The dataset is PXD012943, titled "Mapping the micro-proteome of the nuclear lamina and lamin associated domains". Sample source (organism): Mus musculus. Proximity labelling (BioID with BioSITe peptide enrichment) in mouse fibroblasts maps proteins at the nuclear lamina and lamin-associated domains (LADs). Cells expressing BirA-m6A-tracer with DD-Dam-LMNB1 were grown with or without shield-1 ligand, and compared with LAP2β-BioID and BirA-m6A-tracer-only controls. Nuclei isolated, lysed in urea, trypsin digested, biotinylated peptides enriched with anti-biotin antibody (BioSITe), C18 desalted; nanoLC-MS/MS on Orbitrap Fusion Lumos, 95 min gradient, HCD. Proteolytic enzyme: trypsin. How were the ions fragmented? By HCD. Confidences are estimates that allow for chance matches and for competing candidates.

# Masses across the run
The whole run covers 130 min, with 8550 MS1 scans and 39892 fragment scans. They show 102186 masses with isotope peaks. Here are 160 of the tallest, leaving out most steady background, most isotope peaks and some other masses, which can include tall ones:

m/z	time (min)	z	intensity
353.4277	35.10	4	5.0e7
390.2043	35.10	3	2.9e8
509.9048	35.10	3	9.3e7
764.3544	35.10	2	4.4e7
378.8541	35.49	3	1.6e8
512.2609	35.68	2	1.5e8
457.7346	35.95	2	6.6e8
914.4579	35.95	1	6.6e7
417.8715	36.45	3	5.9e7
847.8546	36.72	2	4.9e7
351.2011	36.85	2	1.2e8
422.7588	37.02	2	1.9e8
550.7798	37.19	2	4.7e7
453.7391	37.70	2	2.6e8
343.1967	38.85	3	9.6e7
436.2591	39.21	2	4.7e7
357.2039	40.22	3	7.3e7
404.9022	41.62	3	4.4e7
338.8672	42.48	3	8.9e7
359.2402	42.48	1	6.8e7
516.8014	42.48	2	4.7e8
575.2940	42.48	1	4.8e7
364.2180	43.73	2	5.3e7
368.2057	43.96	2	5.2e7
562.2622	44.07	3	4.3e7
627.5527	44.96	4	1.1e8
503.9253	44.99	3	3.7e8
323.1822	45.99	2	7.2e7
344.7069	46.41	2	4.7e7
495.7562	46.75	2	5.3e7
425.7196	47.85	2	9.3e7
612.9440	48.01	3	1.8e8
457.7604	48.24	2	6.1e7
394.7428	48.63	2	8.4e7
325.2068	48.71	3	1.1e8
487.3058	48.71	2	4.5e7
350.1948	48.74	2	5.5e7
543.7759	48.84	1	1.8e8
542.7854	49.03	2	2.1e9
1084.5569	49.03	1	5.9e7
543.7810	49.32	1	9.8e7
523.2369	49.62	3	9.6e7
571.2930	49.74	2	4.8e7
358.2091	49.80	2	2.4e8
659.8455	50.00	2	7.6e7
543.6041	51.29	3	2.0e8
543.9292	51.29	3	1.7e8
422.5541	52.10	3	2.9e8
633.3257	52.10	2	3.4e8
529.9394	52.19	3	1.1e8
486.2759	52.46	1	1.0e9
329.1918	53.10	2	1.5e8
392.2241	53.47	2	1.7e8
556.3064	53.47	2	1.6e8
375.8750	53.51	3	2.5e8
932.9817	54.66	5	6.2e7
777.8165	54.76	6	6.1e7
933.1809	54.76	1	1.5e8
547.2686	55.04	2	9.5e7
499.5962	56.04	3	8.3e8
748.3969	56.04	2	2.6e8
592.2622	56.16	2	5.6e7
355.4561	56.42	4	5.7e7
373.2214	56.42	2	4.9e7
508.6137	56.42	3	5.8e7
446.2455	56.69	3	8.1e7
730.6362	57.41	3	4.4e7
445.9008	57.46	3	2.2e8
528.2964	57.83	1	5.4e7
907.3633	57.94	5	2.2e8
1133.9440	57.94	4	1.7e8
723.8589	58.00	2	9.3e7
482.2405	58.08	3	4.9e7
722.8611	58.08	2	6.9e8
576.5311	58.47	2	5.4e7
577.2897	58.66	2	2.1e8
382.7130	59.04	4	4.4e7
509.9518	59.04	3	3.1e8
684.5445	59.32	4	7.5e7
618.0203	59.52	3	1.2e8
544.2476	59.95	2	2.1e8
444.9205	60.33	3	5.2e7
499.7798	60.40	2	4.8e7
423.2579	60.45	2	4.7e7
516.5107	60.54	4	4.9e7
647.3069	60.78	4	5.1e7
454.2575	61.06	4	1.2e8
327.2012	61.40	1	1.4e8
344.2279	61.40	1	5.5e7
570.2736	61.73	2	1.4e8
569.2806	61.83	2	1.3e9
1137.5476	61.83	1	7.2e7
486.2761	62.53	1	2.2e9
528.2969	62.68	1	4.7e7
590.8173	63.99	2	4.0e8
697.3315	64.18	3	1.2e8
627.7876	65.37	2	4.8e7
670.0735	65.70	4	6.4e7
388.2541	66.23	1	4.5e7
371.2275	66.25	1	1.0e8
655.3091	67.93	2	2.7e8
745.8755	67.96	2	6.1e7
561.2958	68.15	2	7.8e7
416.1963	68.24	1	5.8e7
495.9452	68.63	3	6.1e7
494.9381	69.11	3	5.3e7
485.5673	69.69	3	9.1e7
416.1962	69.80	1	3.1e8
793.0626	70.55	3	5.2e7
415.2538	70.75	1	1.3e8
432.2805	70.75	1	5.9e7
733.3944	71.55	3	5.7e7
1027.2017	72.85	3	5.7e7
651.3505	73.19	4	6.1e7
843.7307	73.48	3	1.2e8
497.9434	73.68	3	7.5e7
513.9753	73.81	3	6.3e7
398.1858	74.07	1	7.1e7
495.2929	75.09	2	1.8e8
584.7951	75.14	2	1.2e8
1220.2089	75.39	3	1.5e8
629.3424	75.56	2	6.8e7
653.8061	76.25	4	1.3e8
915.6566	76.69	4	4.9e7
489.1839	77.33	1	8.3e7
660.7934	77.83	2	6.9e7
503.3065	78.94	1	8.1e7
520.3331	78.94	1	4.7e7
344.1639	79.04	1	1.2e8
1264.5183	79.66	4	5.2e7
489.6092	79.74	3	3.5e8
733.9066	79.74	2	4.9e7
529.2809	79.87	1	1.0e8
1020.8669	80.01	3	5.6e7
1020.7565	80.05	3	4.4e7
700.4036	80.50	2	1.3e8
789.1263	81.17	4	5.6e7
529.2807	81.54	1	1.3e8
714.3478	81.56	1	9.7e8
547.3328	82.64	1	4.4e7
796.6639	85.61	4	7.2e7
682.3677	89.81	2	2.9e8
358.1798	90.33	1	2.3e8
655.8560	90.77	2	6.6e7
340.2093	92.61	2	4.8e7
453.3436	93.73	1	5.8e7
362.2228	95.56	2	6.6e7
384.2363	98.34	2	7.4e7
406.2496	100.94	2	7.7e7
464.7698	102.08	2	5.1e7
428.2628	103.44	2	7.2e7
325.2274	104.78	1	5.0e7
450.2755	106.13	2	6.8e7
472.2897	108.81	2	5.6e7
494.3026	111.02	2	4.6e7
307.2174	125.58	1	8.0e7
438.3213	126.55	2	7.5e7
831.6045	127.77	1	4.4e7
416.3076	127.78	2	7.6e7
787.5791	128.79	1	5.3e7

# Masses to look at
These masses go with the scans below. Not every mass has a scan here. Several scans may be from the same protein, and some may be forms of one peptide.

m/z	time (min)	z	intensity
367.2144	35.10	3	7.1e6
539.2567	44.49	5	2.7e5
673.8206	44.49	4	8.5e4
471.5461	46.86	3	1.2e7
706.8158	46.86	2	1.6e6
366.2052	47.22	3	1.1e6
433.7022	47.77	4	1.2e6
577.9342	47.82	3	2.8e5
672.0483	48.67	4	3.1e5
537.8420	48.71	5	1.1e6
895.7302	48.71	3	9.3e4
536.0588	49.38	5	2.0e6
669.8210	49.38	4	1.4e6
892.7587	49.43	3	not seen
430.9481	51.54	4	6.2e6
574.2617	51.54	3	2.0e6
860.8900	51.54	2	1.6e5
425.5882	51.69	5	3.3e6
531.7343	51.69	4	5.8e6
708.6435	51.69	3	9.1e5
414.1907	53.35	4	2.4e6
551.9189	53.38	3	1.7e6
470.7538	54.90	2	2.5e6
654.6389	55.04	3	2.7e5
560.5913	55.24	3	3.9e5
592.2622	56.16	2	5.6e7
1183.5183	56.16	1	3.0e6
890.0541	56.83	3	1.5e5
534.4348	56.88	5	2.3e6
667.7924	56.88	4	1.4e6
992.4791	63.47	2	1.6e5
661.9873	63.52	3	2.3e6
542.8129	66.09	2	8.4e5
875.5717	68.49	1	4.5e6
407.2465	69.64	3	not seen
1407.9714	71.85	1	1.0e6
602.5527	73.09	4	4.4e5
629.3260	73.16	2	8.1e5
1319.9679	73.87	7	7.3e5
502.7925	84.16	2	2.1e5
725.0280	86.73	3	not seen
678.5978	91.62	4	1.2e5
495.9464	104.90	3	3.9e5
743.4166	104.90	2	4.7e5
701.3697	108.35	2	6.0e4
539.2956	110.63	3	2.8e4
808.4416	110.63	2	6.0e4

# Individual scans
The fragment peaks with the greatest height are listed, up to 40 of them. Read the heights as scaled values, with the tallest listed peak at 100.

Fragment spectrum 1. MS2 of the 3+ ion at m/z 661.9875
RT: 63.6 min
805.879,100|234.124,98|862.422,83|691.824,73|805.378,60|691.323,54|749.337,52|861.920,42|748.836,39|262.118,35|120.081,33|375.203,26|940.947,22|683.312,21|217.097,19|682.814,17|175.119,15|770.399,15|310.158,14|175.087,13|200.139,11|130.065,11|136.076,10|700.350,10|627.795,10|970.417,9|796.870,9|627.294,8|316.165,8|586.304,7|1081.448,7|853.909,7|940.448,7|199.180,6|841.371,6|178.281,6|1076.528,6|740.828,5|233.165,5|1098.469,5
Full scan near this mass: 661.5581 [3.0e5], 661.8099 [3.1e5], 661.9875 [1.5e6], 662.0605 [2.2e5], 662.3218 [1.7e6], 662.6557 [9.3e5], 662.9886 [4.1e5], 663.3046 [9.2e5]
Marked peaks:
175.119  y(1)
627.294  y(10) 2+
691.323  y(11) 2+
748.836  y(12) 2+
805.378  y(13) 2+
861.920  y(14) 2+
262.118  b(2)
375.203  b(3)
586.304  y(5)-NH3
700.350  y(6)-NH3
862.422  y(7)-H2O
1076.528  y(9)-NH3
682.814  y(11)-NH3 2+
796.870  y(13)-NH3 2+
234.124  a(2)
120.081  imm(F)
136.076  imm(Y)
627.795  y(10) 2+ isotope
683.312  y(11)-NH3 2+ isotope
691.824  y(11) 2+ isotope
749.337  y(12) 2+ isotope
805.879  y(13) 2+ isotope
Likeliest peptide: NFILDQC[+57.0215]NVYNSGQRR 90%

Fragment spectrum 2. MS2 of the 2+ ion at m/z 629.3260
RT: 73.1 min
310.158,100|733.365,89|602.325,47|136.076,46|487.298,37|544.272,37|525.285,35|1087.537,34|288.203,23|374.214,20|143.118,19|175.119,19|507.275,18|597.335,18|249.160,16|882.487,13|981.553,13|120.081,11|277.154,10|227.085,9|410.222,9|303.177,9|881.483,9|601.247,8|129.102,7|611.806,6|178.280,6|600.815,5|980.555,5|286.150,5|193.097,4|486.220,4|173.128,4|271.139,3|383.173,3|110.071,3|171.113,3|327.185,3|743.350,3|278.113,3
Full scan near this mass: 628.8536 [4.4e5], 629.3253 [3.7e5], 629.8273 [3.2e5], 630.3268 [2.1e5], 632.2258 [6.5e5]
Marked peaks:
175.119  y(1)
303.177  y(2)
374.214  y(3)
487.298  y(4)
602.325  y(5)
733.365  y(6)
1087.537  y(7)
544.272  y(7) 2+
600.815  y(8) 2+
171.113  b(2)
525.285  b(3)
286.150  y(2)-NH3
507.275  b(3)-H2O
143.118  a(2)
486.220  K[+226.0776]M internal
601.247  K[+226.0776]MD internal
Likeliest peptide: GLK[+226.0776]MDLAQR 90%

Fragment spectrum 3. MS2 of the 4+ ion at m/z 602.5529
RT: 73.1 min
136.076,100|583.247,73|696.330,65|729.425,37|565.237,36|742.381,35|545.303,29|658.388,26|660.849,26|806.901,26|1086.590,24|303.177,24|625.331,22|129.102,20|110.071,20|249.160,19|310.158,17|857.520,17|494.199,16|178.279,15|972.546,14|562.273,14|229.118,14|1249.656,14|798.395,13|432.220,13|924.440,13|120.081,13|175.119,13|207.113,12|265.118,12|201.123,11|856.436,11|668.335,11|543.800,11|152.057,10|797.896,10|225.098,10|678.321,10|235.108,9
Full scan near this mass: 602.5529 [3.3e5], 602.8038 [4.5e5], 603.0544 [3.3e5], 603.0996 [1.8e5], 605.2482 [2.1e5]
Marked peaks:
175.119  y(1)
303.177  y(2)
432.220  y(3)
545.303  y(4)
658.388  y(5)
729.425  y(6)
857.520  y(7)
972.546  y(8)
1086.590  y(9)
543.800  y(9) 2+
1249.656  y(10)
625.331  y(10) 2+
660.849  y(11) 2+
742.381  y(12) 2+
806.901  y(13) 2+
856.436  y(14) 2+
225.098  b(2)
583.247  b(6)
696.330  b(7)
924.440  b(9)
797.896  y(13)-H2O 2+
798.395  y(13)-NH3 2+
494.199  b(5)-H2O
565.237  b(6)-H2O
678.321  b(7)-H2O
668.335  a(7)
201.123  VE-CO internal
207.113  YA-CO internal
229.118  VE internal
235.108  YA internal
110.071  imm(H)
136.076  imm(Y)
Likeliest peptide: HSEASAIVEYAYNDKAILEQR 99%

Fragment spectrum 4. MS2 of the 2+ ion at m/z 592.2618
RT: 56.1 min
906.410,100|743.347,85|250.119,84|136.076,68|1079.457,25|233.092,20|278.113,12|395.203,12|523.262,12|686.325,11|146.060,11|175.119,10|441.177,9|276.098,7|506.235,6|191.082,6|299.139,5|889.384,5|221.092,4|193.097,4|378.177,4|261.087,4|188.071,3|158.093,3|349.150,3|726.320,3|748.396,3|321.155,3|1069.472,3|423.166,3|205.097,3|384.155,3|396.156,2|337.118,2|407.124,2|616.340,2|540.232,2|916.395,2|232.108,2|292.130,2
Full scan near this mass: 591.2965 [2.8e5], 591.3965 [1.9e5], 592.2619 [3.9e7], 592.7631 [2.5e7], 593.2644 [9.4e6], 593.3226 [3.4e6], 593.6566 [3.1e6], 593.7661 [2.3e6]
Marked peaks:
175.119  y(1)
395.203  y(3)
523.262  y(4)
686.325  y(5)
743.347  y(6)
906.410  y(7)
1069.472  y(8)
278.113  b(2)
441.177  b(3)
158.093  y(1)-NH3
321.155  y(2)-NH3
378.177  y(3)-NH3
506.235  y(4)-NH3
726.320  y(6)-NH3
889.384  y(7)-NH3
261.087  b(2)-NH3
423.166  b(3)-H2O
250.119  a(2)
193.097  YG-CO internal
221.092  YG internal
292.130  YQ internal
349.150  GYQ internal
384.155  YYG internal
136.076  imm(Y)
Likeliest peptide: NYYGYQGYR 99%

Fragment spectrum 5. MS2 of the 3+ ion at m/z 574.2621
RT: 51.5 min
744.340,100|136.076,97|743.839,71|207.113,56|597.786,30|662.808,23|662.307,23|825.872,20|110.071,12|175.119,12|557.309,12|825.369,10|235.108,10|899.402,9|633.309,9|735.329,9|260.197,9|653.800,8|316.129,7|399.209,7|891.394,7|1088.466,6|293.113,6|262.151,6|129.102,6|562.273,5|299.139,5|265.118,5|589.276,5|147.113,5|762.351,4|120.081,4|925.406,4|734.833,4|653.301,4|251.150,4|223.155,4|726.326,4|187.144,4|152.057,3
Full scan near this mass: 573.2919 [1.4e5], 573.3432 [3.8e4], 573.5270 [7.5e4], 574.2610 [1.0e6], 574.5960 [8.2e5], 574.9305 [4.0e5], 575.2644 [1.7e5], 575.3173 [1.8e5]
Marked peaks:
175.119  y(1)
262.151  y(2)
399.209  y(3)
562.273  y(4)
633.309  y(5)
762.351  y(6)
891.394  y(7)
597.786  y(9) 2+
662.307  y(10) 2+
743.839  y(11) 2+
825.369  y(12) 2+
235.108  b(2)
1088.466  b(8)
744.340  y(6)-H2O
589.276  y(9)-NH3 2+
653.301  y(10)-H2O 2+
653.800  y(10)-NH3 2+
734.833  y(11)-H2O 2+
735.329  y(11)-NH3 2+
207.113  a(2)
265.118  YE-CO internal
293.113  YE internal
110.071  imm(H)
120.081  imm(F)
136.076  imm(Y)
662.808  y(10) 2+ isotope
825.872  y(12) 2+ isotope
Likeliest peptide: AYYEFREEAYHSR 99%

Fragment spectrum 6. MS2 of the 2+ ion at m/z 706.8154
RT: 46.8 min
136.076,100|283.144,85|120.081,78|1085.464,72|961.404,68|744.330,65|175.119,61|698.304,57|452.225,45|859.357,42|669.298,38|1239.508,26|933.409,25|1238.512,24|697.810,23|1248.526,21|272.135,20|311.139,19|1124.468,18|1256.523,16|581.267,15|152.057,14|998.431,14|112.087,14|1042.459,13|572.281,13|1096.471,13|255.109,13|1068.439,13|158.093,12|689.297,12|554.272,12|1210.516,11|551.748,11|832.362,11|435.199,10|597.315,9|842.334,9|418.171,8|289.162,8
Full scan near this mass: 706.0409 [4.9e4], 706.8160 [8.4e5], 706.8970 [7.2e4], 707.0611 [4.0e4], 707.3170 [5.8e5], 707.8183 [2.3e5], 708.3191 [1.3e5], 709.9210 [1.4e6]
Marked peaks:
175.119  y(1)
289.162  y(2)
452.225  y(3)
581.267  y(4)
744.330  y(5)
859.357  y(6)
551.748  y(8) 2+
311.139  b(2)
554.272  b(4)
669.298  b(5)
832.362  b(6)
961.404  b(7)
1124.468  b(8)
1238.512  b(9)
158.093  y(1)-NH3
272.135  y(2)-NH3
435.199  y(3)-NH3
842.334  y(6)-NH3
998.431  y(7)-NH3
1085.464  y(8)-NH3
1248.526  y(9)-NH3
283.144  a(2)
933.409  a(7)
1096.471  a(8)
1210.516  a(9)
697.810  parent-H2O 2+
698.304  parent-NH3 2+
112.087  imm(R-NH3)
120.081  imm(F)
136.076  imm(Y)
1239.508  b(9) isotope
Likeliest peptide: FYSRDYEYNR 99%

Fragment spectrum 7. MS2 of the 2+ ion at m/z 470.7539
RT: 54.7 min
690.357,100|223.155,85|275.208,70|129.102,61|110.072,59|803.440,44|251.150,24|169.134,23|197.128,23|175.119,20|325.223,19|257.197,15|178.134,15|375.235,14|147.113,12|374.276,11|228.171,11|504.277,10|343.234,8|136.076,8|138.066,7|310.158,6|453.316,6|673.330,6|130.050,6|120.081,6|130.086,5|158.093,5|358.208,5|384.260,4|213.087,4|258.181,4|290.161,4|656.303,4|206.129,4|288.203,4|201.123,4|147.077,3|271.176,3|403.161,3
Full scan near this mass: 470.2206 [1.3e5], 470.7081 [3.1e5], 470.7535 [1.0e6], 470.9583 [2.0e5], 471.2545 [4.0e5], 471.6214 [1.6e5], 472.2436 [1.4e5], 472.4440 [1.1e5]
Marked peaks:
175.119  y(1)
288.203  y(2)
375.235  y(3)
504.277  y(4)
690.357  y(5)
803.440  y(6)
251.150  b(2)
158.093  y(1)-NH3
271.176  y(2)-NH3
358.208  y(3)-NH3
673.330  y(5)-NH3
223.155  a(2)
201.123  SL internal
403.161  WES internal
110.072  imm(H)
Likeliest peptide: HIWESLR 99%

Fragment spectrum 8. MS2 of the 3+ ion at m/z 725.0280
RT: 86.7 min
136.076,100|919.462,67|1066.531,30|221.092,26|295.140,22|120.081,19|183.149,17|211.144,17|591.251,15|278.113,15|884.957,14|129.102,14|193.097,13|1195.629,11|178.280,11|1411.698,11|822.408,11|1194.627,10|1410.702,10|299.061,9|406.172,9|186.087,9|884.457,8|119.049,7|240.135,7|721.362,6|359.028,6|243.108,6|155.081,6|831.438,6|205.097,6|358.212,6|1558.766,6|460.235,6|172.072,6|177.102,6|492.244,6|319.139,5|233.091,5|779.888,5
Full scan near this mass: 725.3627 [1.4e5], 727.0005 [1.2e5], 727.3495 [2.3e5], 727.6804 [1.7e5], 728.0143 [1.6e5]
Marked peaks:
721.362  y(6)
822.408  y(7)
919.462  y(8)
460.235  y(8) 2+
1066.531  y(9)
1194.627  y(10)
1410.702  y(12)
884.457  y(15) 2+
221.092  b(2)
278.113  b(3)
406.172  b(4)
591.251  y(5)-NH3
193.097  a(2)
183.149  PL-CO internal
186.087  GQ internal
211.144  PL internal
243.108  GGQ internal
358.212  PLF internal
492.244  FSEK internal
120.081  imm(F)
136.076  imm(Y)
884.957  y(15) 2+ isotope
1195.629  y(10) isotope
1411.698  y(12) isotope
Likeliest peptide: YGGQPLFSEKFPTLW[+31.9898]SGAR 85%

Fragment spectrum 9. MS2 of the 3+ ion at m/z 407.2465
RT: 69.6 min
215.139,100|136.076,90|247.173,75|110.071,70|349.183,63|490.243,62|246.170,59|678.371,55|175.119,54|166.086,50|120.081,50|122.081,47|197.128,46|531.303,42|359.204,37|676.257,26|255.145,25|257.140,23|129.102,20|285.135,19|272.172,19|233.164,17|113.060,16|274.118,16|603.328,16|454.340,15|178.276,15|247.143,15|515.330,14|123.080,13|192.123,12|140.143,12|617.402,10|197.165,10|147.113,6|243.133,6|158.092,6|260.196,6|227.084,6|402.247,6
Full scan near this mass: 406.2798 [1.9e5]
Marked peaks:
175.119  y(1)
272.172  y(2)
359.204  y(3)
490.243  y(4)
603.328  y(5)
454.340  b(4)
617.402  b(5)
158.092  y(1)-NH3
255.145  y(2)-NH3
136.076  imm(Y)
Likeliest peptide: KVLLYLMSPR 99%

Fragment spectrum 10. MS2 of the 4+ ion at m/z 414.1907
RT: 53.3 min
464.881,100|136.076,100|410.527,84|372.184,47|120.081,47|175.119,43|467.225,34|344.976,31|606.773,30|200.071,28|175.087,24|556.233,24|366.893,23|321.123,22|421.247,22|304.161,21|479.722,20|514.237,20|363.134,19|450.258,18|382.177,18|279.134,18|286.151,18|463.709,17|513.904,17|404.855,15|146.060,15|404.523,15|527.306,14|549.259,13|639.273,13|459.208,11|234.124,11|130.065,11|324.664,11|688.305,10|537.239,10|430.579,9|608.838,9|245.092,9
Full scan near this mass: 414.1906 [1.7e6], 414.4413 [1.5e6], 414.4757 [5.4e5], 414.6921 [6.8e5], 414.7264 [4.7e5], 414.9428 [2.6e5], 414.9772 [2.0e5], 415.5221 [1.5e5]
Marked peaks:
175.119  y(1)
304.161  y(2)
467.225  y(3)
639.273  y(5)
479.722  y(7) 2+
372.184  y(8) 3+
410.527  y(9) 3+
464.881  y(10) 3+
513.904  y(11) 3+
286.151  y(2)-H2O
549.259  y(8)-NH3 2+
606.773  y(9)-NH3 2+
688.305  y(10)-NH3 2+
245.092  b(2)-NH3
234.124  a(2)
120.081  imm(F)
136.076  imm(Y)
514.237  y(11) 3+ isotope
Likeliest peptide: NFYDRYRGDYER 99%

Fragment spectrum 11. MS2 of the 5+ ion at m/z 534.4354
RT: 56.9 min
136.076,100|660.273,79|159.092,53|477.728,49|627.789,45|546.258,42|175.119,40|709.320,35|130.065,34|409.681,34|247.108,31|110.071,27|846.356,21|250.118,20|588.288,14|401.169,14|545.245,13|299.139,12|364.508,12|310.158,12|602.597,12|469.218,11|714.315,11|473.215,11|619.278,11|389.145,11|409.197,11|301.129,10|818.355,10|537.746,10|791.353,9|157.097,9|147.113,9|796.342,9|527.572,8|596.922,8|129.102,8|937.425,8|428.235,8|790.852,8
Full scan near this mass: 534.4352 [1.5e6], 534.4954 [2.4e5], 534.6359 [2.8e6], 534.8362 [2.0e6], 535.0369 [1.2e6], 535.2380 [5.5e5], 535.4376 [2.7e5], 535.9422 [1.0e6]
Marked peaks:
175.119  y(1)
409.197  y(6) 2+
477.728  y(7) 2+
546.258  y(8) 2+
364.508  y(8) 3+
627.789  y(9) 2+
709.320  y(10) 2+
473.215  y(10) 3+
790.852  y(11) 2+
527.572  y(11) 3+
389.145  b(3)
545.245  b(4)
660.273  b(5)
846.356  b(6)
428.235  y(3)-H2O
937.425  y(7)-NH3
469.218  y(7)-NH3 2+
537.746  y(8)-NH3 2+
619.278  y(9)-NH3 2+
247.108  a(2)
818.355  a(6)
301.129  YH internal
110.071  imm(H)
136.076  imm(Y)
159.092  imm(W)
791.353  y(11) 2+ isotope
Likeliest peptide: [-17.0265]-QYNRDWQNYYYHHQQDRDR 99%

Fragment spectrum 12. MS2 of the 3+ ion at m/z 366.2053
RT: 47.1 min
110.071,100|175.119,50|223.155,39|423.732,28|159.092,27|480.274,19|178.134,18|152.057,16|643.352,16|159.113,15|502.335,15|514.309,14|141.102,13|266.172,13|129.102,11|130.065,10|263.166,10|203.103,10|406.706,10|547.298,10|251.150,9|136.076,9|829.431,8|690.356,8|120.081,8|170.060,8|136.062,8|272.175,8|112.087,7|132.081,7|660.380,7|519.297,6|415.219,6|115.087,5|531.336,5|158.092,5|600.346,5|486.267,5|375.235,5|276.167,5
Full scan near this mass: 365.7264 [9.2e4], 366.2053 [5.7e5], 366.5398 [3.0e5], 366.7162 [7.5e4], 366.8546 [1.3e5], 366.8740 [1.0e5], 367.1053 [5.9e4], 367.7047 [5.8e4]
Against scan 7, this peptide measures about 156.10 Da heavier. Recurring here: scan 7's b(2) and y(1). Moved by the same mass: that scan's y(3) to 531.336 (y(4) here), y(4) to 660.380 (y(5) here).
Marked peaks:
175.119  y(1)
531.336  y(4)
266.172  y(4) 2+
660.380  y(5)
423.732  y(6) 2+
480.274  y(7) 2+
251.150  b(2)
158.092  y(1)-NH3
514.309  y(4)-NH3
643.352  y(5)-NH3
829.431  y(6)-NH3
415.219  y(6)-NH3 2+
223.155  a(2)
486.267  ESLR internal
110.071  imm(H)
112.087  imm(R-NH3)
159.092  imm(W)
Likeliest peptide: HIWESLRR 99%

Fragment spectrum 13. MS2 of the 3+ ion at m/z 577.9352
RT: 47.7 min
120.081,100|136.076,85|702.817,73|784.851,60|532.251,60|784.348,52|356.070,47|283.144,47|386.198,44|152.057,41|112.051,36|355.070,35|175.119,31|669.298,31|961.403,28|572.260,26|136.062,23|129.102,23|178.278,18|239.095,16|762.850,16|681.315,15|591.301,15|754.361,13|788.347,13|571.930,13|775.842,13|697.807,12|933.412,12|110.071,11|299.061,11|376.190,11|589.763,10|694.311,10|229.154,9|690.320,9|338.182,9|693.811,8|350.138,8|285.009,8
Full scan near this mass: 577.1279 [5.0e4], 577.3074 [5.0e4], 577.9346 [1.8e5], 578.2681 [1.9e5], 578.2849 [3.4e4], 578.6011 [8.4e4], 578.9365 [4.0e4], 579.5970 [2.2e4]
Relative to scan 6, this peptide measures about 319.17 Da heavier. The peaks in common include that scan's b(5), b(7) and y(1).
Marked peaks:
175.119  y(1)
338.182  y(2)
386.198  y(5) 2+
532.251  y(7) 2+
589.763  y(8) 2+
669.298  b(5)
961.403  b(7)
697.807  b(10) 2+
591.301  y(4)-NH3
754.361  y(5)-NH3
702.817  y(10)-NH3 2+
784.348  y(11)-NH3 2+
283.144  a(2)
933.412  a(7)
571.930  parent-H2O 3+
572.260  parent-NH3 3+
120.081  imm(F)
136.076  imm(Y)
784.851  y(11)-NH3 2+ isotope
Likeliest peptide: FYSRDYEYNRYR 90%

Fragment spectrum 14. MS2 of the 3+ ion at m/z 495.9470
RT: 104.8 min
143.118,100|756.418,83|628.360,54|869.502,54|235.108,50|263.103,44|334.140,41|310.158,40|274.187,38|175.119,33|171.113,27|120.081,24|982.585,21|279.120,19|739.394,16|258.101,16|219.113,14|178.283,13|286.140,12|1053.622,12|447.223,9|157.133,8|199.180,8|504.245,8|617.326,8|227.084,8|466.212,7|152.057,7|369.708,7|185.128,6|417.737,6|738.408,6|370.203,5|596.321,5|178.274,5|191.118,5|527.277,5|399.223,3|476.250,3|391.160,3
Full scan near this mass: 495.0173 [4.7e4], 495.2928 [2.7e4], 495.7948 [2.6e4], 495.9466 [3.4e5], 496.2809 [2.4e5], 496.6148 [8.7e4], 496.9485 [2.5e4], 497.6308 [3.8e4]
Marked peaks:
175.119  y(1)
274.187  y(2)
628.360  y(3)
756.418  y(4)
869.502  y(5)
982.585  y(6)
1053.622  y(7)
171.113  b(2)
286.140  b(3)
504.245  b(5)
617.326  b(6)
738.408  y(4)-H2O
739.394  y(4)-NH3
370.203  y(4)-NH3 2+
143.118  a(2)
476.250  a(5)
157.133  AL-CO internal
185.128  AL internal
191.118  FA-CO internal
219.113  FA internal
235.108  DF-CO internal
263.103  DF internal
334.140  DFA internal
447.223  LDFA internal
596.321  LQK[+226.0776] internal
120.081  imm(F)
Likeliest peptide: GLDFALLQK[+226.0776]VR 90%

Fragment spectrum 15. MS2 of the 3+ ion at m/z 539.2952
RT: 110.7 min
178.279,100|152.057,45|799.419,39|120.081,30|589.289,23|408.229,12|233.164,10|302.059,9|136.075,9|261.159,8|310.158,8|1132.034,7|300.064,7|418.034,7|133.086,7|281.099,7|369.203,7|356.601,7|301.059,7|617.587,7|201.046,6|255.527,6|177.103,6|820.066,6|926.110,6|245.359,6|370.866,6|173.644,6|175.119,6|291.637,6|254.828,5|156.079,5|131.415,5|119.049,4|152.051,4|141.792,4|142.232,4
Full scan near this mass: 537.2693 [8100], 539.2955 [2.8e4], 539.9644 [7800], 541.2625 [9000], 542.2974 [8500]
Marked peaks:
175.119  y(1)
589.289  y(4)
799.419  y(6)
261.159  b(2)
408.229  b(3)
233.164  a(2)
120.081  imm(F)
Likeliest peptide: LFFLPAQPLWNNR 90%

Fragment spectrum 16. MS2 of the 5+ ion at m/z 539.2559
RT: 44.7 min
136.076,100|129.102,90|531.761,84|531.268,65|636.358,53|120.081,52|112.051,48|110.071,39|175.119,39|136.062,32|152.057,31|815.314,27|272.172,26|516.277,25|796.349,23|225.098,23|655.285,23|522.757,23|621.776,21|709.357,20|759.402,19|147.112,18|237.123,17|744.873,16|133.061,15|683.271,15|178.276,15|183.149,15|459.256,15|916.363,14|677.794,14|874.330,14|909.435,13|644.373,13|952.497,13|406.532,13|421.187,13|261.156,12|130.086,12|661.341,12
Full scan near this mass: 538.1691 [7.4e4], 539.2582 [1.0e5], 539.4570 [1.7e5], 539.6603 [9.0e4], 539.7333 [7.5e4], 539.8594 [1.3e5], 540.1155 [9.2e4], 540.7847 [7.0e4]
Marked peaks:
147.112  y(1)
459.256  y(5)
516.277  y(6)
644.373  y(7)
759.402  y(8)
406.532  y(12) 3+
225.098  b(2)
129.102  y(1)-H2O
130.086  y(1)-NH3
110.071  imm(H)
120.081  imm(F)
136.076  imm(Y)
Likeliest peptide: HSYFEKPKVDDEPM[+15.9949]DVDKGPGSAK 90%

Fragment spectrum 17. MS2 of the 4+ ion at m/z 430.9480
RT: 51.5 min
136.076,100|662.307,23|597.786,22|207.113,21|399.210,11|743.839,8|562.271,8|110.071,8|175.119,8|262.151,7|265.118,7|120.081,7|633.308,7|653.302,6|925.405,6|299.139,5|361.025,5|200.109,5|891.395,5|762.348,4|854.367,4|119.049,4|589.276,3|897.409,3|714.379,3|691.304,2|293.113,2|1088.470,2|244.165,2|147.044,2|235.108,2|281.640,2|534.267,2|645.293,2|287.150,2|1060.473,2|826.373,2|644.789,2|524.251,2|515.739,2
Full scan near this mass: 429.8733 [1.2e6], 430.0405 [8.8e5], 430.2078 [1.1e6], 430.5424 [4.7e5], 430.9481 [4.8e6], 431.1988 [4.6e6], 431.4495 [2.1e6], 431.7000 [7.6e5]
Same neutral mass as scan 5, at another charge and at about the same time. Shared peaks include scan 5's y(3), y(4), y(5), y(6), y(7), y(9) 2+, y(10) 2+ and y(11) 2+.
Marked peaks:
175.119  y(1)
262.151  y(2)
399.210  y(3)
200.109  y(3) 2+
562.271  y(4)
281.640  y(4) 2+
633.308  y(5)
762.348  y(6)
891.395  y(7)
524.251  y(8) 2+
597.786  y(9) 2+
662.307  y(10) 2+
743.839  y(11) 2+
235.108  b(2)
1088.470  b(8)
515.739  y(8)-NH3 2+
589.276  y(9)-NH3 2+
653.302  y(10)-H2O 2+
207.113  a(2)
1060.473  a(8)
265.118  YE-CO internal
293.113  YE internal
110.071  imm(H)
120.081  imm(F)
136.076  imm(Y)
Likeliest peptide: AYYEFREEAYHSR 99%

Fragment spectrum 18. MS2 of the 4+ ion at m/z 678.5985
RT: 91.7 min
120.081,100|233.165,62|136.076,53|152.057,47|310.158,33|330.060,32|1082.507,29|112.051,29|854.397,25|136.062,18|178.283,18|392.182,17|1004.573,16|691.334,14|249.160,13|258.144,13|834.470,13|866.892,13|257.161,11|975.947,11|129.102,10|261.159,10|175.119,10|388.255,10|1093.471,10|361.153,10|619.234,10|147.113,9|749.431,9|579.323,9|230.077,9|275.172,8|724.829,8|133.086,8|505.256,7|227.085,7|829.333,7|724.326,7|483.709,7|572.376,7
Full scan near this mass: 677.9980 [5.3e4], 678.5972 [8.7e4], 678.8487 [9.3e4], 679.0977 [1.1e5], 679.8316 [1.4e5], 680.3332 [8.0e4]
Marked peaks:
147.113  y(1)
275.172  y(2)
388.255  y(3)
572.376  y(5)
834.470  y(7)
1004.573  y(9)
261.159  b(2)
854.397  b(13) 2+
129.102  y(1)-H2O
257.161  y(2)-H2O
258.144  y(2)-NH3
233.165  a(2)
230.077  GGD internal
120.081  imm(F)
Likeliest peptide: FLGGDM[+15.9949]EHTHLVK[+226.0776]GLDFALLQK 35%

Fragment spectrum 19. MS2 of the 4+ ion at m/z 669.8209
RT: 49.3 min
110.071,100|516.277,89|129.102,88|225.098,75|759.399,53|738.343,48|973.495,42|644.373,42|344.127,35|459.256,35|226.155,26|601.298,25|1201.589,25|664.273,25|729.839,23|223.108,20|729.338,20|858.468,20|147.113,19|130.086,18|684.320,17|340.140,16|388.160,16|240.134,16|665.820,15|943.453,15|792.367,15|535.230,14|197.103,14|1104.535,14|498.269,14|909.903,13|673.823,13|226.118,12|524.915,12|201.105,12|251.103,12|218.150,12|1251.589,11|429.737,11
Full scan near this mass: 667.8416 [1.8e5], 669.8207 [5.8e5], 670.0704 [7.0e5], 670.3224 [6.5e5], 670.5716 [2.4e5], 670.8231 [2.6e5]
Relative to scan 16, this peptide measures about 15.99 Da lighter. The peaks in common include that scan's b(2), y(1), y(5), y(6), y(7) and y(8).
Marked peaks:
147.113  y(1)
218.150  y(2)
459.256  y(5)
516.277  y(6)
644.373  y(7)
759.399  y(8)
858.468  y(9)
429.737  y(9) 2+
973.495  y(10)
1104.535  y(11)
1201.589  y(12)
601.298  y(12) 2+
665.820  y(13) 2+
225.098  b(2)
388.160  b(3)
535.230  b(4)
664.273  b(5)
792.367  b(6)
673.823  b(11) 2+
738.343  b(12) 2+
524.915  b(13) 3+
909.903  b(15) 2+
129.102  y(1)-H2O
130.086  y(1)-NH3
498.269  y(6)-H2O
729.338  b(12)-H2O 2+
197.103  a(2)
223.108  SY-CO internal
226.155  KP internal
251.103  SY internal
344.127  PMD internal
684.320  PKVDDE internal
110.071  imm(H)
729.839  b(12)-H2O 2+ isotope
Likeliest peptide: HSYFEKPKVDDEPMDVDKGPGSAK 99%

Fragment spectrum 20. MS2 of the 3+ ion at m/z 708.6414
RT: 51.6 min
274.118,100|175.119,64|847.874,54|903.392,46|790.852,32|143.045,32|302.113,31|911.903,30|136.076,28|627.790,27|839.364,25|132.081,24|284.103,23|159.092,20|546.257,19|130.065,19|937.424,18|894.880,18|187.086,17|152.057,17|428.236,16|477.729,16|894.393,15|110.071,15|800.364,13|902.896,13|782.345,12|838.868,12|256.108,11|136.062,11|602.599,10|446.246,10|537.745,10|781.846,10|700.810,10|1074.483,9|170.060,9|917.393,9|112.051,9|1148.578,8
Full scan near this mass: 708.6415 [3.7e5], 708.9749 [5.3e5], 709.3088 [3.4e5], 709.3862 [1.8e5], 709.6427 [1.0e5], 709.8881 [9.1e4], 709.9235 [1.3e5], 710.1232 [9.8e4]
Against scan 11, the neutral mass is about 544.24 Da lighter. The peaks in common include scan 11's y(1), y(7) 2+, y(8) 2+, y(9) 2+ and y(11) 2+. Moved by the same mass: that scan's b(6) to 302.113 (b(2) here).
Marked peaks:
175.119  y(1)
446.246  y(3)
477.729  y(7) 2+
546.257  y(8) 2+
627.790  y(9) 2+
790.852  y(11) 2+
847.874  y(12) 2+
911.903  y(13) 2+
302.113  b(2)
428.236  y(3)-H2O
800.364  y(6)-NH3
937.424  y(7)-NH3
1074.483  y(8)-NH3
537.745  y(8)-NH3 2+
700.810  y(10)-NH3 2+
781.846  y(11)-H2O 2+
782.345  y(11)-NH3 2+
838.868  y(12)-H2O 2+
839.364  y(12)-NH3 2+
902.896  y(13)-H2O 2+
903.392  y(13)-NH3 2+
284.103  b(2)-H2O
274.118  a(2)
110.071  imm(H)
136.076  imm(Y)
159.092  imm(W)
Likeliest peptide: DWQNYYYHHQQDRDR 99%

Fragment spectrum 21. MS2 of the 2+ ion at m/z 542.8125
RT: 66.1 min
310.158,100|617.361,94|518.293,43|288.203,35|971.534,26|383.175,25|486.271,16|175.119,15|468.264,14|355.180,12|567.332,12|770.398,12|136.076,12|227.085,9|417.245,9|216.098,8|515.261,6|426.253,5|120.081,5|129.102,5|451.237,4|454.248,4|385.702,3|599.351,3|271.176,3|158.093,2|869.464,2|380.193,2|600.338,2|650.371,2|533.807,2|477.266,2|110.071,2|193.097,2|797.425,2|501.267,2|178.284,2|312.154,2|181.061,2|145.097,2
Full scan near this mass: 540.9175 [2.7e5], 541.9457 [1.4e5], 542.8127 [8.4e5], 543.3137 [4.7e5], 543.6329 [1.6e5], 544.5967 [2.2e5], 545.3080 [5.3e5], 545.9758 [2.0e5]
Marked peaks:
175.119  y(1)
288.203  y(2)
417.245  y(3)
518.293  y(4)
617.361  y(5)
971.534  y(6)
486.271  y(6) 2+
468.264  b(2)
567.332  b(3)
797.425  b(5)
158.093  y(1)-NH3
271.176  y(2)-NH3
501.267  y(4)-NH3
599.351  y(5)-H2O
600.338  y(5)-NH3
477.266  y(6)-H2O 2+
451.237  b(2)-NH3
650.371  b(4)-H2O
533.807  parent-H2O 2+
426.253  K[+226.0776]V-CO internal
454.248  K[+226.0776]V internal
Likeliest peptide: LK[+226.0776]VTELR 90%

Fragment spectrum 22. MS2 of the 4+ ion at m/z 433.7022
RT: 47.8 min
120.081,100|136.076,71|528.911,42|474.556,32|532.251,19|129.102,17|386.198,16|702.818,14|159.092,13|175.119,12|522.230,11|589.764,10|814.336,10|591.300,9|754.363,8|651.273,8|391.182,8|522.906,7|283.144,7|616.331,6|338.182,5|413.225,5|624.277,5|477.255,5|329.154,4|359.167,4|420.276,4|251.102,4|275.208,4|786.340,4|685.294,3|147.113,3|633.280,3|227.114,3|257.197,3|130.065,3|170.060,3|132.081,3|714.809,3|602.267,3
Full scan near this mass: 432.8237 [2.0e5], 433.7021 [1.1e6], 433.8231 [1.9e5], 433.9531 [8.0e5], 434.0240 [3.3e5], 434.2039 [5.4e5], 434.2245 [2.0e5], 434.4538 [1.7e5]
The same neutral mass as scan 13, at another charge and at about the same time. Shared peaks include that scan's y(1), y(2), y(5) 2+, y(7) 2+ and y(8) 2+.
Marked peaks:
175.119  y(1)
338.182  y(2)
386.198  y(5) 2+
532.251  y(7) 2+
589.764  y(8) 2+
474.556  y(10) 3+
528.911  y(11) 3+
477.255  y(3)-NH3
591.300  y(4)-NH3
754.363  y(5)-NH3
702.818  y(10)-NH3 2+
283.144  a(2)
251.102  YS internal
359.167  SRD internal
522.230  YSRD internal
120.081  imm(F)
136.076  imm(Y)
Likeliest peptide: FYSRDYEYNRYR 99%

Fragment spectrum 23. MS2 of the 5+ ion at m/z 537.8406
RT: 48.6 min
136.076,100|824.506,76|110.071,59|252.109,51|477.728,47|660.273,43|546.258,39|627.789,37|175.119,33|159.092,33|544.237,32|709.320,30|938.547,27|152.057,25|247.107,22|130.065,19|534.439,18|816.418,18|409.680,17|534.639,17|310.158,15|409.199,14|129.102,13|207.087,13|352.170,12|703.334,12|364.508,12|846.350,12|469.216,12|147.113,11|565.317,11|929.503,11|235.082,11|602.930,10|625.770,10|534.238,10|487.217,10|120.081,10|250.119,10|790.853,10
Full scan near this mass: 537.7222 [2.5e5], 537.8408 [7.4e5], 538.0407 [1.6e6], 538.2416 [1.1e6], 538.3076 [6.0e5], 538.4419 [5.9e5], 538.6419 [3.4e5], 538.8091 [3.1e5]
Against scan 11, the neutral mass is about 17.03 Da heavier. Recurring here: scan 11's y(1), y(6) 2+, y(7) 2+, y(8) 2+, y(8) 3+, y(9) 2+, y(10) 2+ and y(11) 2+.
Marked peaks:
175.119  y(1)
409.199  y(6) 2+
477.728  y(7) 2+
546.258  y(8) 2+
364.508  y(8) 3+
627.789  y(9) 2+
709.320  y(10) 2+
790.853  y(11) 2+
469.216  y(7)-NH3 2+
660.273  b(5)-NH3
846.350  b(6)-NH3
487.217  b(7)-H2O 2+
625.770  b(9)-H2O 2+
534.238  parent-H2O 5+
534.439  parent-NH3 5+
110.071  imm(H)
136.076  imm(Y)
159.092  imm(W)
534.639  parent-NH3 5+ isotope
Likeliest peptide: QYNRDWQNYYYHHQQDRDR 90%

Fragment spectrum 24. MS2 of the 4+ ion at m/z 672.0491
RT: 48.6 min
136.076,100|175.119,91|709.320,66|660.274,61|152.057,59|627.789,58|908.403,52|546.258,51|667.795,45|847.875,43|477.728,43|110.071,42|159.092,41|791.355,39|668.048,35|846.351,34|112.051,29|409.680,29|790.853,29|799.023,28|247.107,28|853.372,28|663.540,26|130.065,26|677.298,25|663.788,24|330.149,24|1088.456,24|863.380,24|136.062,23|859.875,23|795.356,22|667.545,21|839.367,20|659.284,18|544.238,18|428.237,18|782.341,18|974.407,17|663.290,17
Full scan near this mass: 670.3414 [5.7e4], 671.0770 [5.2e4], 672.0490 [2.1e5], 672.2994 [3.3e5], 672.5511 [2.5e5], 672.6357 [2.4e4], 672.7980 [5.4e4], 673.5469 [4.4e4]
The same neutral mass as scan 23, at another charge and at about the same time. The peaks in common include scan 23's y(1), y(7) 2+, y(8) 2+, y(9) 2+, y(10) 2+ and y(11) 2+.
Marked peaks:
175.119  y(1)
477.728  y(7) 2+
546.258  y(8) 2+
627.789  y(9) 2+
709.320  y(10) 2+
790.853  y(11) 2+
847.875  y(12) 2+
677.298  b(5)
863.380  b(6)
428.237  y(3)-H2O
782.341  y(11)-NH3 2+
839.367  y(12)-NH3 2+
659.284  b(5)-H2O
660.274  b(5)-NH3
330.149  b(5)-H2O 2+
846.351  b(6)-NH3
974.407  b(7)-NH3
1088.456  b(8)-NH3
667.545  parent-H2O 4+
667.795  parent-NH3 4+
110.071  imm(H)
136.076  imm(Y)
159.092  imm(W)
668.048  parent-NH3 4+ isotope
791.355  y(11) 2+ isotope
Likeliest peptide: QYNRDWQNYYYHHQQDRDR 99%

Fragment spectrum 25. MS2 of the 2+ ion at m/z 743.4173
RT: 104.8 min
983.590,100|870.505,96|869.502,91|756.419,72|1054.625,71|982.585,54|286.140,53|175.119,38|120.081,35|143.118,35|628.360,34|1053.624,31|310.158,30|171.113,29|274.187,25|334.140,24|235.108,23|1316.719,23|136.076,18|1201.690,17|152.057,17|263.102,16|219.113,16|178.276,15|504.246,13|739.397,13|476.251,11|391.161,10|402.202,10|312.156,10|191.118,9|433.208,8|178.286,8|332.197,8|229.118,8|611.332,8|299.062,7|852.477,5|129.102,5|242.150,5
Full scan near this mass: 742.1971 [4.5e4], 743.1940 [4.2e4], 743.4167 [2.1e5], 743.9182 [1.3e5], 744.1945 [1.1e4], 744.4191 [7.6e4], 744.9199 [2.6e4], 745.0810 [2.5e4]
The same neutral mass as scan 14, at another charge and at about the same time. The peaks in common include that scan's b(5), y(1), y(2), y(3), y(4), y(5), y(6) and y(7).
Marked peaks:
175.119  y(1)
274.187  y(2)
628.360  y(3)
756.419  y(4)
869.502  y(5)
982.585  y(6)
1053.624  y(7)
171.113  b(2)
286.140  b(3)
433.208  b(4)
504.246  b(5)
611.332  y(3)-NH3
739.397  y(4)-NH3
852.477  y(5)-NH3
143.118  a(2)
476.251  a(5)
191.118  FA-CO internal
219.113  FA internal
229.118  LD internal
235.108  DF-CO internal
242.150  LQ internal
263.102  DF internal
332.197  FAL internal
334.140  DFA internal
120.081  imm(F)
870.505  y(5) isotope
Likeliest peptide: GLDFALLQK[+226.0776]VR 90%

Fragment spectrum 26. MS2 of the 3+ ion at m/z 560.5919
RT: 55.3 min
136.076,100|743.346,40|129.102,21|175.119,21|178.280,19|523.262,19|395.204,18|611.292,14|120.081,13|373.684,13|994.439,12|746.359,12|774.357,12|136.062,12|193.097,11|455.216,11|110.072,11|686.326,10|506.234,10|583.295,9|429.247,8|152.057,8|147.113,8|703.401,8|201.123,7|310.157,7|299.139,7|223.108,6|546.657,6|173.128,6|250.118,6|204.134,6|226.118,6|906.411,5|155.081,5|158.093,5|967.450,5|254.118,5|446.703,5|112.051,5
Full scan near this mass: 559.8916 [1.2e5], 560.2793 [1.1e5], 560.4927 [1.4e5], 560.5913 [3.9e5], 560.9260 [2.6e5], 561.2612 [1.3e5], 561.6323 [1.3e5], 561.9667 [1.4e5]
Relative to scan 4, the neutral mass is about 496.24 Da heavier. Recurring here: scan 4's y(1), y(3), y(4), y(5), y(6) and y(7). Moved by the same mass: that scan's b(2) to 774.357 (b(5) here).
Marked peaks:
175.119  y(1)
395.204  y(3)
523.262  y(4)
686.326  y(5)
743.346  y(6)
906.411  y(7)
611.292  b(4)
774.357  b(5)
994.439  b(7)
158.093  y(1)-NH3
506.234  y(4)-NH3
299.139  a(2)
583.295  a(4)
746.359  a(5)
136.076  imm(Y)
Likeliest peptide: YYR[+14.0157]NYYGYQGYR 85%

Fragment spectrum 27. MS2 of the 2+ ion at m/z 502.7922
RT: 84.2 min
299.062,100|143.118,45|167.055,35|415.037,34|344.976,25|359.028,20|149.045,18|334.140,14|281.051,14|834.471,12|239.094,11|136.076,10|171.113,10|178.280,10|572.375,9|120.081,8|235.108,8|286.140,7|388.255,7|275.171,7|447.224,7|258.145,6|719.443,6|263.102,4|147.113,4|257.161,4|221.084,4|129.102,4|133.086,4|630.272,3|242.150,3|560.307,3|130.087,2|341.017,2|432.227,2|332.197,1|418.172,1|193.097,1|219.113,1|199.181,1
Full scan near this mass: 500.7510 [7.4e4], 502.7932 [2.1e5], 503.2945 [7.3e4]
Compared with scan 14, this peptide measures about 481.25 Da lighter. Recurring here: scan 14's b(2) and b(3). Moved by the same mass: scan 14's y(3) to 147.113 (y(1) here), y(4) to 275.171 (y(2) here), y(5) to 388.255 (y(3) here), y(7) to 572.375 (y(5) here).
Marked peaks:
147.113  y(1)
275.171  y(2)
388.255  y(3)
572.375  y(5)
719.443  y(6)
834.471  y(7)
171.113  b(2)
286.140  b(3)
129.102  y(1)-H2O
130.087  y(1)-NH3
257.161  y(2)-H2O
143.118  a(2)
258.145  a(3)
332.197  FAL internal
334.140  DFA internal
447.224  LDFA internal
120.081  imm(F)
Likeliest peptide: GLDFALLQK 99%

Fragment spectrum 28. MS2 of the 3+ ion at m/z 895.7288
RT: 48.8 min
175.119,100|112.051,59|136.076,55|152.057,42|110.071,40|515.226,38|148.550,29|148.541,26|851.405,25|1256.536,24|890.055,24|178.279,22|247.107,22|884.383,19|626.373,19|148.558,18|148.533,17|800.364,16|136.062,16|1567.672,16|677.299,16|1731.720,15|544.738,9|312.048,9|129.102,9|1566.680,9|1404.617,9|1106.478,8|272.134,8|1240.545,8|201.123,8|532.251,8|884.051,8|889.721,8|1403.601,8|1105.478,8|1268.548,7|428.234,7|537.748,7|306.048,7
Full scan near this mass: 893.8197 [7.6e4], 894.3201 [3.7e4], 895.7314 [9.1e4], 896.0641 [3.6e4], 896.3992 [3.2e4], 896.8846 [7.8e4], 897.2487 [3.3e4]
Marked peaks:
175.119  y(1)
677.299  b(5)
1105.478  b(8)
1268.548  b(9)
1731.720  b(12)
272.134  y(2)-H2O
428.234  y(3)-H2O
800.364  y(6)-NH3
537.748  y(8)-NH3 2+
1240.545  a(9)
889.721  parent-H2O 3+
890.055  parent-NH3 3+
110.071  imm(H)
136.076  imm(Y)
1106.478  b(8) isotope
Likeliest peptide: QYNRDWQNYYYHHQQDRDR 90%

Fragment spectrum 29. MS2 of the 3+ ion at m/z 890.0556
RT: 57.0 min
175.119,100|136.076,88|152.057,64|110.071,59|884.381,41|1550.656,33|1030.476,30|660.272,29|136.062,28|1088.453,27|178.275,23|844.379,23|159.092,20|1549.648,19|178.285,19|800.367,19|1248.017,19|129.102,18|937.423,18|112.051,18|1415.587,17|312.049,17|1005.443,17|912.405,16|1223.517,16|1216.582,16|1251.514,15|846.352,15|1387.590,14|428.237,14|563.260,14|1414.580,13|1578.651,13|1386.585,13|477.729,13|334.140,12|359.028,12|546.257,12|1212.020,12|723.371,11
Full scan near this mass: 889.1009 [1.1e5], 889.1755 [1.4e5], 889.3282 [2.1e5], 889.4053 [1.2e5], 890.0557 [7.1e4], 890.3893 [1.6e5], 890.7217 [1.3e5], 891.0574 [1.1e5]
Same neutral mass as scan 11, at another charge and at about the same time. The peaks in common include scan 11's b(5), b(6), y(1), y(7) 2+ and y(8) 2+.
Marked peaks:
175.119  y(1)
477.729  y(7) 2+
546.257  y(8) 2+
660.272  b(5)
846.352  b(6)
1088.453  b(8)
1251.514  b(9)
1414.580  b(10)
428.237  y(3)-H2O
800.367  y(6)-NH3
937.423  y(7)-NH3
1223.517  a(9)
1386.585  a(10)
884.381  parent-NH3 3+
110.071  imm(H)
136.076  imm(Y)
159.092  imm(W)
1387.590  a(10) isotope
1415.587  b(10) isotope
Likeliest peptide: [-17.0265]-QYNRDWQNYYYHHQQDRDR 90%

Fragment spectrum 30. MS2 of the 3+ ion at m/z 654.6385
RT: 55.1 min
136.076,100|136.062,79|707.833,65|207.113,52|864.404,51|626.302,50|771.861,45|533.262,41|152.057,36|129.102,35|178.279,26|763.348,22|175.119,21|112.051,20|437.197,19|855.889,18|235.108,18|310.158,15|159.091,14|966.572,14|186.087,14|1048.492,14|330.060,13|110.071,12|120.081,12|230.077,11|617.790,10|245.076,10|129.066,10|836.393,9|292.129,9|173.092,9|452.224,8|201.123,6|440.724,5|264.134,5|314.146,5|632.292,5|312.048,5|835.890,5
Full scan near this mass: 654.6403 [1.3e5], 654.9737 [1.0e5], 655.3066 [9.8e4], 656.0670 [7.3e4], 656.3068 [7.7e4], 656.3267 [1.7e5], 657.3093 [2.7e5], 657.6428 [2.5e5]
Marked peaks:
175.119  y(1)
452.224  y(4)
440.724  y(8) 2+
533.262  y(10) 2+
626.302  y(11) 2+
707.833  y(12) 2+
771.861  y(13) 2+
835.890  y(14) 2+
864.404  y(15) 2+
235.108  b(2)
292.129  b(3)
1048.492  y(10)-NH3
617.790  y(11)-NH3 2+
763.348  y(13)-NH3 2+
855.889  y(15)-NH3 2+
207.113  a(2)
264.134  a(3)
186.087  GQ internal
314.146  GQQ internal
136.076  imm(Y)
159.091  imm(W)
836.393  y(14) 2+ isotope
Likeliest peptide: AYGQQYWGQSGNR[+14.0157]GGYR 85%

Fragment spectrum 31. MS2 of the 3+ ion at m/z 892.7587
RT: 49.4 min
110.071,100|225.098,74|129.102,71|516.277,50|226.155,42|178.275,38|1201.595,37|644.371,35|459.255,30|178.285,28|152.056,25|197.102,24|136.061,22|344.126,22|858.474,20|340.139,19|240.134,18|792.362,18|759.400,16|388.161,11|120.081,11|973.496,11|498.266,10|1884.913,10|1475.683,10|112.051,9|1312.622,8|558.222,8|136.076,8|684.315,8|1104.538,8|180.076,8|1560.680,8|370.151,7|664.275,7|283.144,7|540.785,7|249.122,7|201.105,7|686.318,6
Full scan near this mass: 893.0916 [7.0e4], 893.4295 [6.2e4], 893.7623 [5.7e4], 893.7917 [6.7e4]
The same neutral mass as scan 19, in a different charge state and at about the same time. Shared peaks include scan 19's y(5), y(6), y(7), y(8), y(9), y(10), y(11) and y(12).
Marked peaks:
459.255  y(5)
516.277  y(6)
644.371  y(7)
759.400  y(8)
858.474  y(9)
973.496  y(10)
1104.538  y(11)
1201.595  y(12)
1560.680  y(15)
1884.913  y(18)
225.098  b(2)
388.161  b(3)
664.275  b(5)
792.362  b(6)
1475.683  b(12)
129.102  y(1)-H2O
498.266  y(6)-H2O
1312.622  y(13)-H2O
370.151  b(3)-H2O
197.102  a(2)
226.155  KP internal
344.126  PMD internal
558.222  PMDVD internal
686.318  PMDVDK internal
110.071  imm(H)
120.081  imm(F)
136.076  imm(Y)
Likeliest peptide: HSYFEKPKVDDEPMDVDKGPGSAK 99%

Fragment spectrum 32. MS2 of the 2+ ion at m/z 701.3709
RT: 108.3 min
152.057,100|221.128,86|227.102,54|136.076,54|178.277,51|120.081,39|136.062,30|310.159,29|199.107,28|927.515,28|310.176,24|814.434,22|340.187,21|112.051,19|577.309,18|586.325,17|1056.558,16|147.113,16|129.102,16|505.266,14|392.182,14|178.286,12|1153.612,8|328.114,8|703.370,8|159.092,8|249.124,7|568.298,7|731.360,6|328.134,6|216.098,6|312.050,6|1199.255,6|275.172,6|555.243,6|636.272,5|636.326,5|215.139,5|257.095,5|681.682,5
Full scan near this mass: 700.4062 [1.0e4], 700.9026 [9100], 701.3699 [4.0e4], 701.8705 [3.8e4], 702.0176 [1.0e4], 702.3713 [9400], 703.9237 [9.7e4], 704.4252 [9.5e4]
Marked peaks:
147.113  y(1)
310.176  y(2)
586.325  y(4)
814.434  y(6)
927.515  y(7)
1056.558  y(8)
1153.612  y(9)
577.309  y(9) 2+
249.124  b(2)
129.102  y(1)-H2O
221.128  a(2)
199.107  PE-CO internal
227.102  PE internal
340.187  PEI internal
392.182  IDY internal
505.266  IIDY internal
555.243  DYLY internal
568.298  PEIID internal
731.360  PEIIDY internal
120.081  imm(F)
136.076  imm(Y)
Likeliest peptide: TFPEIIDYLYK 99%

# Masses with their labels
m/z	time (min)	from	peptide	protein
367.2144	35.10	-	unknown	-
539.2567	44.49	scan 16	HSYFEKPKVDDEPM[+15.9949]DVDKGPGSAK	Ik
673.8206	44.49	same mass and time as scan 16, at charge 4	HSYFEKPKVDDEPM[+15.9949]DVDKGPGSAK	Ik
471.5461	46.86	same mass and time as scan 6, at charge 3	FYSRDYEYNR	Hnrnpul2
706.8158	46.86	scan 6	FYSRDYEYNR	Hnrnpul2
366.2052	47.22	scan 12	HIWESLRR	Pum3
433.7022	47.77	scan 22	FYSRDYEYNRYR	Hnrnpul2
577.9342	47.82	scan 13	FYSRDYEYNRYR	Hnrnpul2
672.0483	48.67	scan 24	QYNRDWQNYYYHHQQDRDR	Hnrnpul2
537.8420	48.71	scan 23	QYNRDWQNYYYHHQQDRDR	Hnrnpul2
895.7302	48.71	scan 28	QYNRDWQNYYYHHQQDRDR	Hnrnpul2
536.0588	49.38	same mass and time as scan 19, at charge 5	HSYFEKPKVDDEPMDVDKGPGSAK	Ik
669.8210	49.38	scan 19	HSYFEKPKVDDEPMDVDKGPGSAK	Ik
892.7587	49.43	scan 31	HSYFEKPKVDDEPMDVDKGPGSAK	Ik
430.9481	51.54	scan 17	AYYEFREEAYHSR	Hnrnpul2
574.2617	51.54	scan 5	AYYEFREEAYHSR	Hnrnpul2
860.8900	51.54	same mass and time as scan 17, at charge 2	AYYEFREEAYHSR	Hnrnpul2
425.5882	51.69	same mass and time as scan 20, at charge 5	DWQNYYYHHQQDRDR	Hnrnpul2
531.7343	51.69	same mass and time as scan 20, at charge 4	DWQNYYYHHQQDRDR	Hnrnpul2
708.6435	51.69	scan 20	DWQNYYYHHQQDRDR	Hnrnpul2
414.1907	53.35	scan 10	NFYDRYRGDYER	Hnrnpul2
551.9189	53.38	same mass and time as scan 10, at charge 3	NFYDRYRGDYER	Hnrnpul2
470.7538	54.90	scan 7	HIWESLR	Pum3
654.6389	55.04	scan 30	AYGQQYWGQSGNR[+14.0157]GGYR	Hnrnpul2
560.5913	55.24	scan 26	YYR[+14.0157]NYYGYQGYR	Hnrnpul2
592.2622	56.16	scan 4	NYYGYQGYR	Hnrnpul2
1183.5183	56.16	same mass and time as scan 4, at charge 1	NYYGYQGYR	Hnrnpul2
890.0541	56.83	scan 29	[-17.0265]-QYNRDWQNYYYHHQQDRDR	Hnrnpul2
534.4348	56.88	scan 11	[-17.0265]-QYNRDWQNYYYHHQQDRDR	Hnrnpul2
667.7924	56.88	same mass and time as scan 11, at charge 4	[-17.0265]-QYNRDWQNYYYHHQQDRDR	Hnrnpul2
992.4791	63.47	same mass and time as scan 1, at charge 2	NFILDQC[+57.0215]NVYNSGQRR	Hnrnpul2
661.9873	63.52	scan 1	NFILDQC[+57.0215]NVYNSGQRR	Hnrnpul2
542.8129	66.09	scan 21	LK[+226.0776]VTELR	Hnrnpul2 (or a close relative)
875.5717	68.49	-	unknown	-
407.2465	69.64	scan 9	KVLLYLMSPR	Pum3
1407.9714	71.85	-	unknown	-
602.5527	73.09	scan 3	HSEASAIVEYAYNDKAILEQR	Pum3
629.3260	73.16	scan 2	GLK[+226.0776]MDLAQR	Hnrnpul2
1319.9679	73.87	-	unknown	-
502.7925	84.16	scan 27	GLDFALLQK	Ik
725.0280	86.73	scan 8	YGGQPLFSEKFPTLW[+31.9898]SGAR	Hnrnpul2
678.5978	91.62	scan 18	FLGGDM[+15.9949]EHTHLVK[+226.0776]GLDFALLQK (only a guess)	Ik, if the peptide is right
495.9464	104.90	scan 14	GLDFALLQK[+226.0776]VR	Ik
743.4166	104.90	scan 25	GLDFALLQK[+226.0776]VR	Ik
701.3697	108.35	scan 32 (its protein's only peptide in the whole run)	TFPEIIDYLYK	Ttf1 (rests on one peptide)
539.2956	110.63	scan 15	LFFLPAQPLWNNR	Rad21
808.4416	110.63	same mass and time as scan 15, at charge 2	LFFLPAQPLWNNR	Rad21

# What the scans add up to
- Scans 1, 2, 4, 5, 6, 8, 10, 11, 13, 17, 20, 21, 22, 23, 24, 26, 28, 29 and 30: 13 peptides of Heterogeneous nuclear ribonucleoprotein U-like protein 2 (Hnrnpul2, Q00PI9). These scans cover residues 6-12, 24-32, 211-223, 262-280, 530-545, 670-710 and 715-745 of its 745 residues. 1 of the peptides could also come from a close relative.
- Scans 3, 7, 9 and 12: 4 peptides of Pumilio homolog 3 (Pum3, Q8BKS9). These scans cover residues 139-146, 247-267 and 439-448 of its 647 residues.
- Scans 14, 16, 19, 25, 27 and 31: 3 peptides of Protein Red (Ik, Q9Z1M8). These scans cover residues 165-175 and 381-404 of its 557 residues. Scan 18 may belong here too.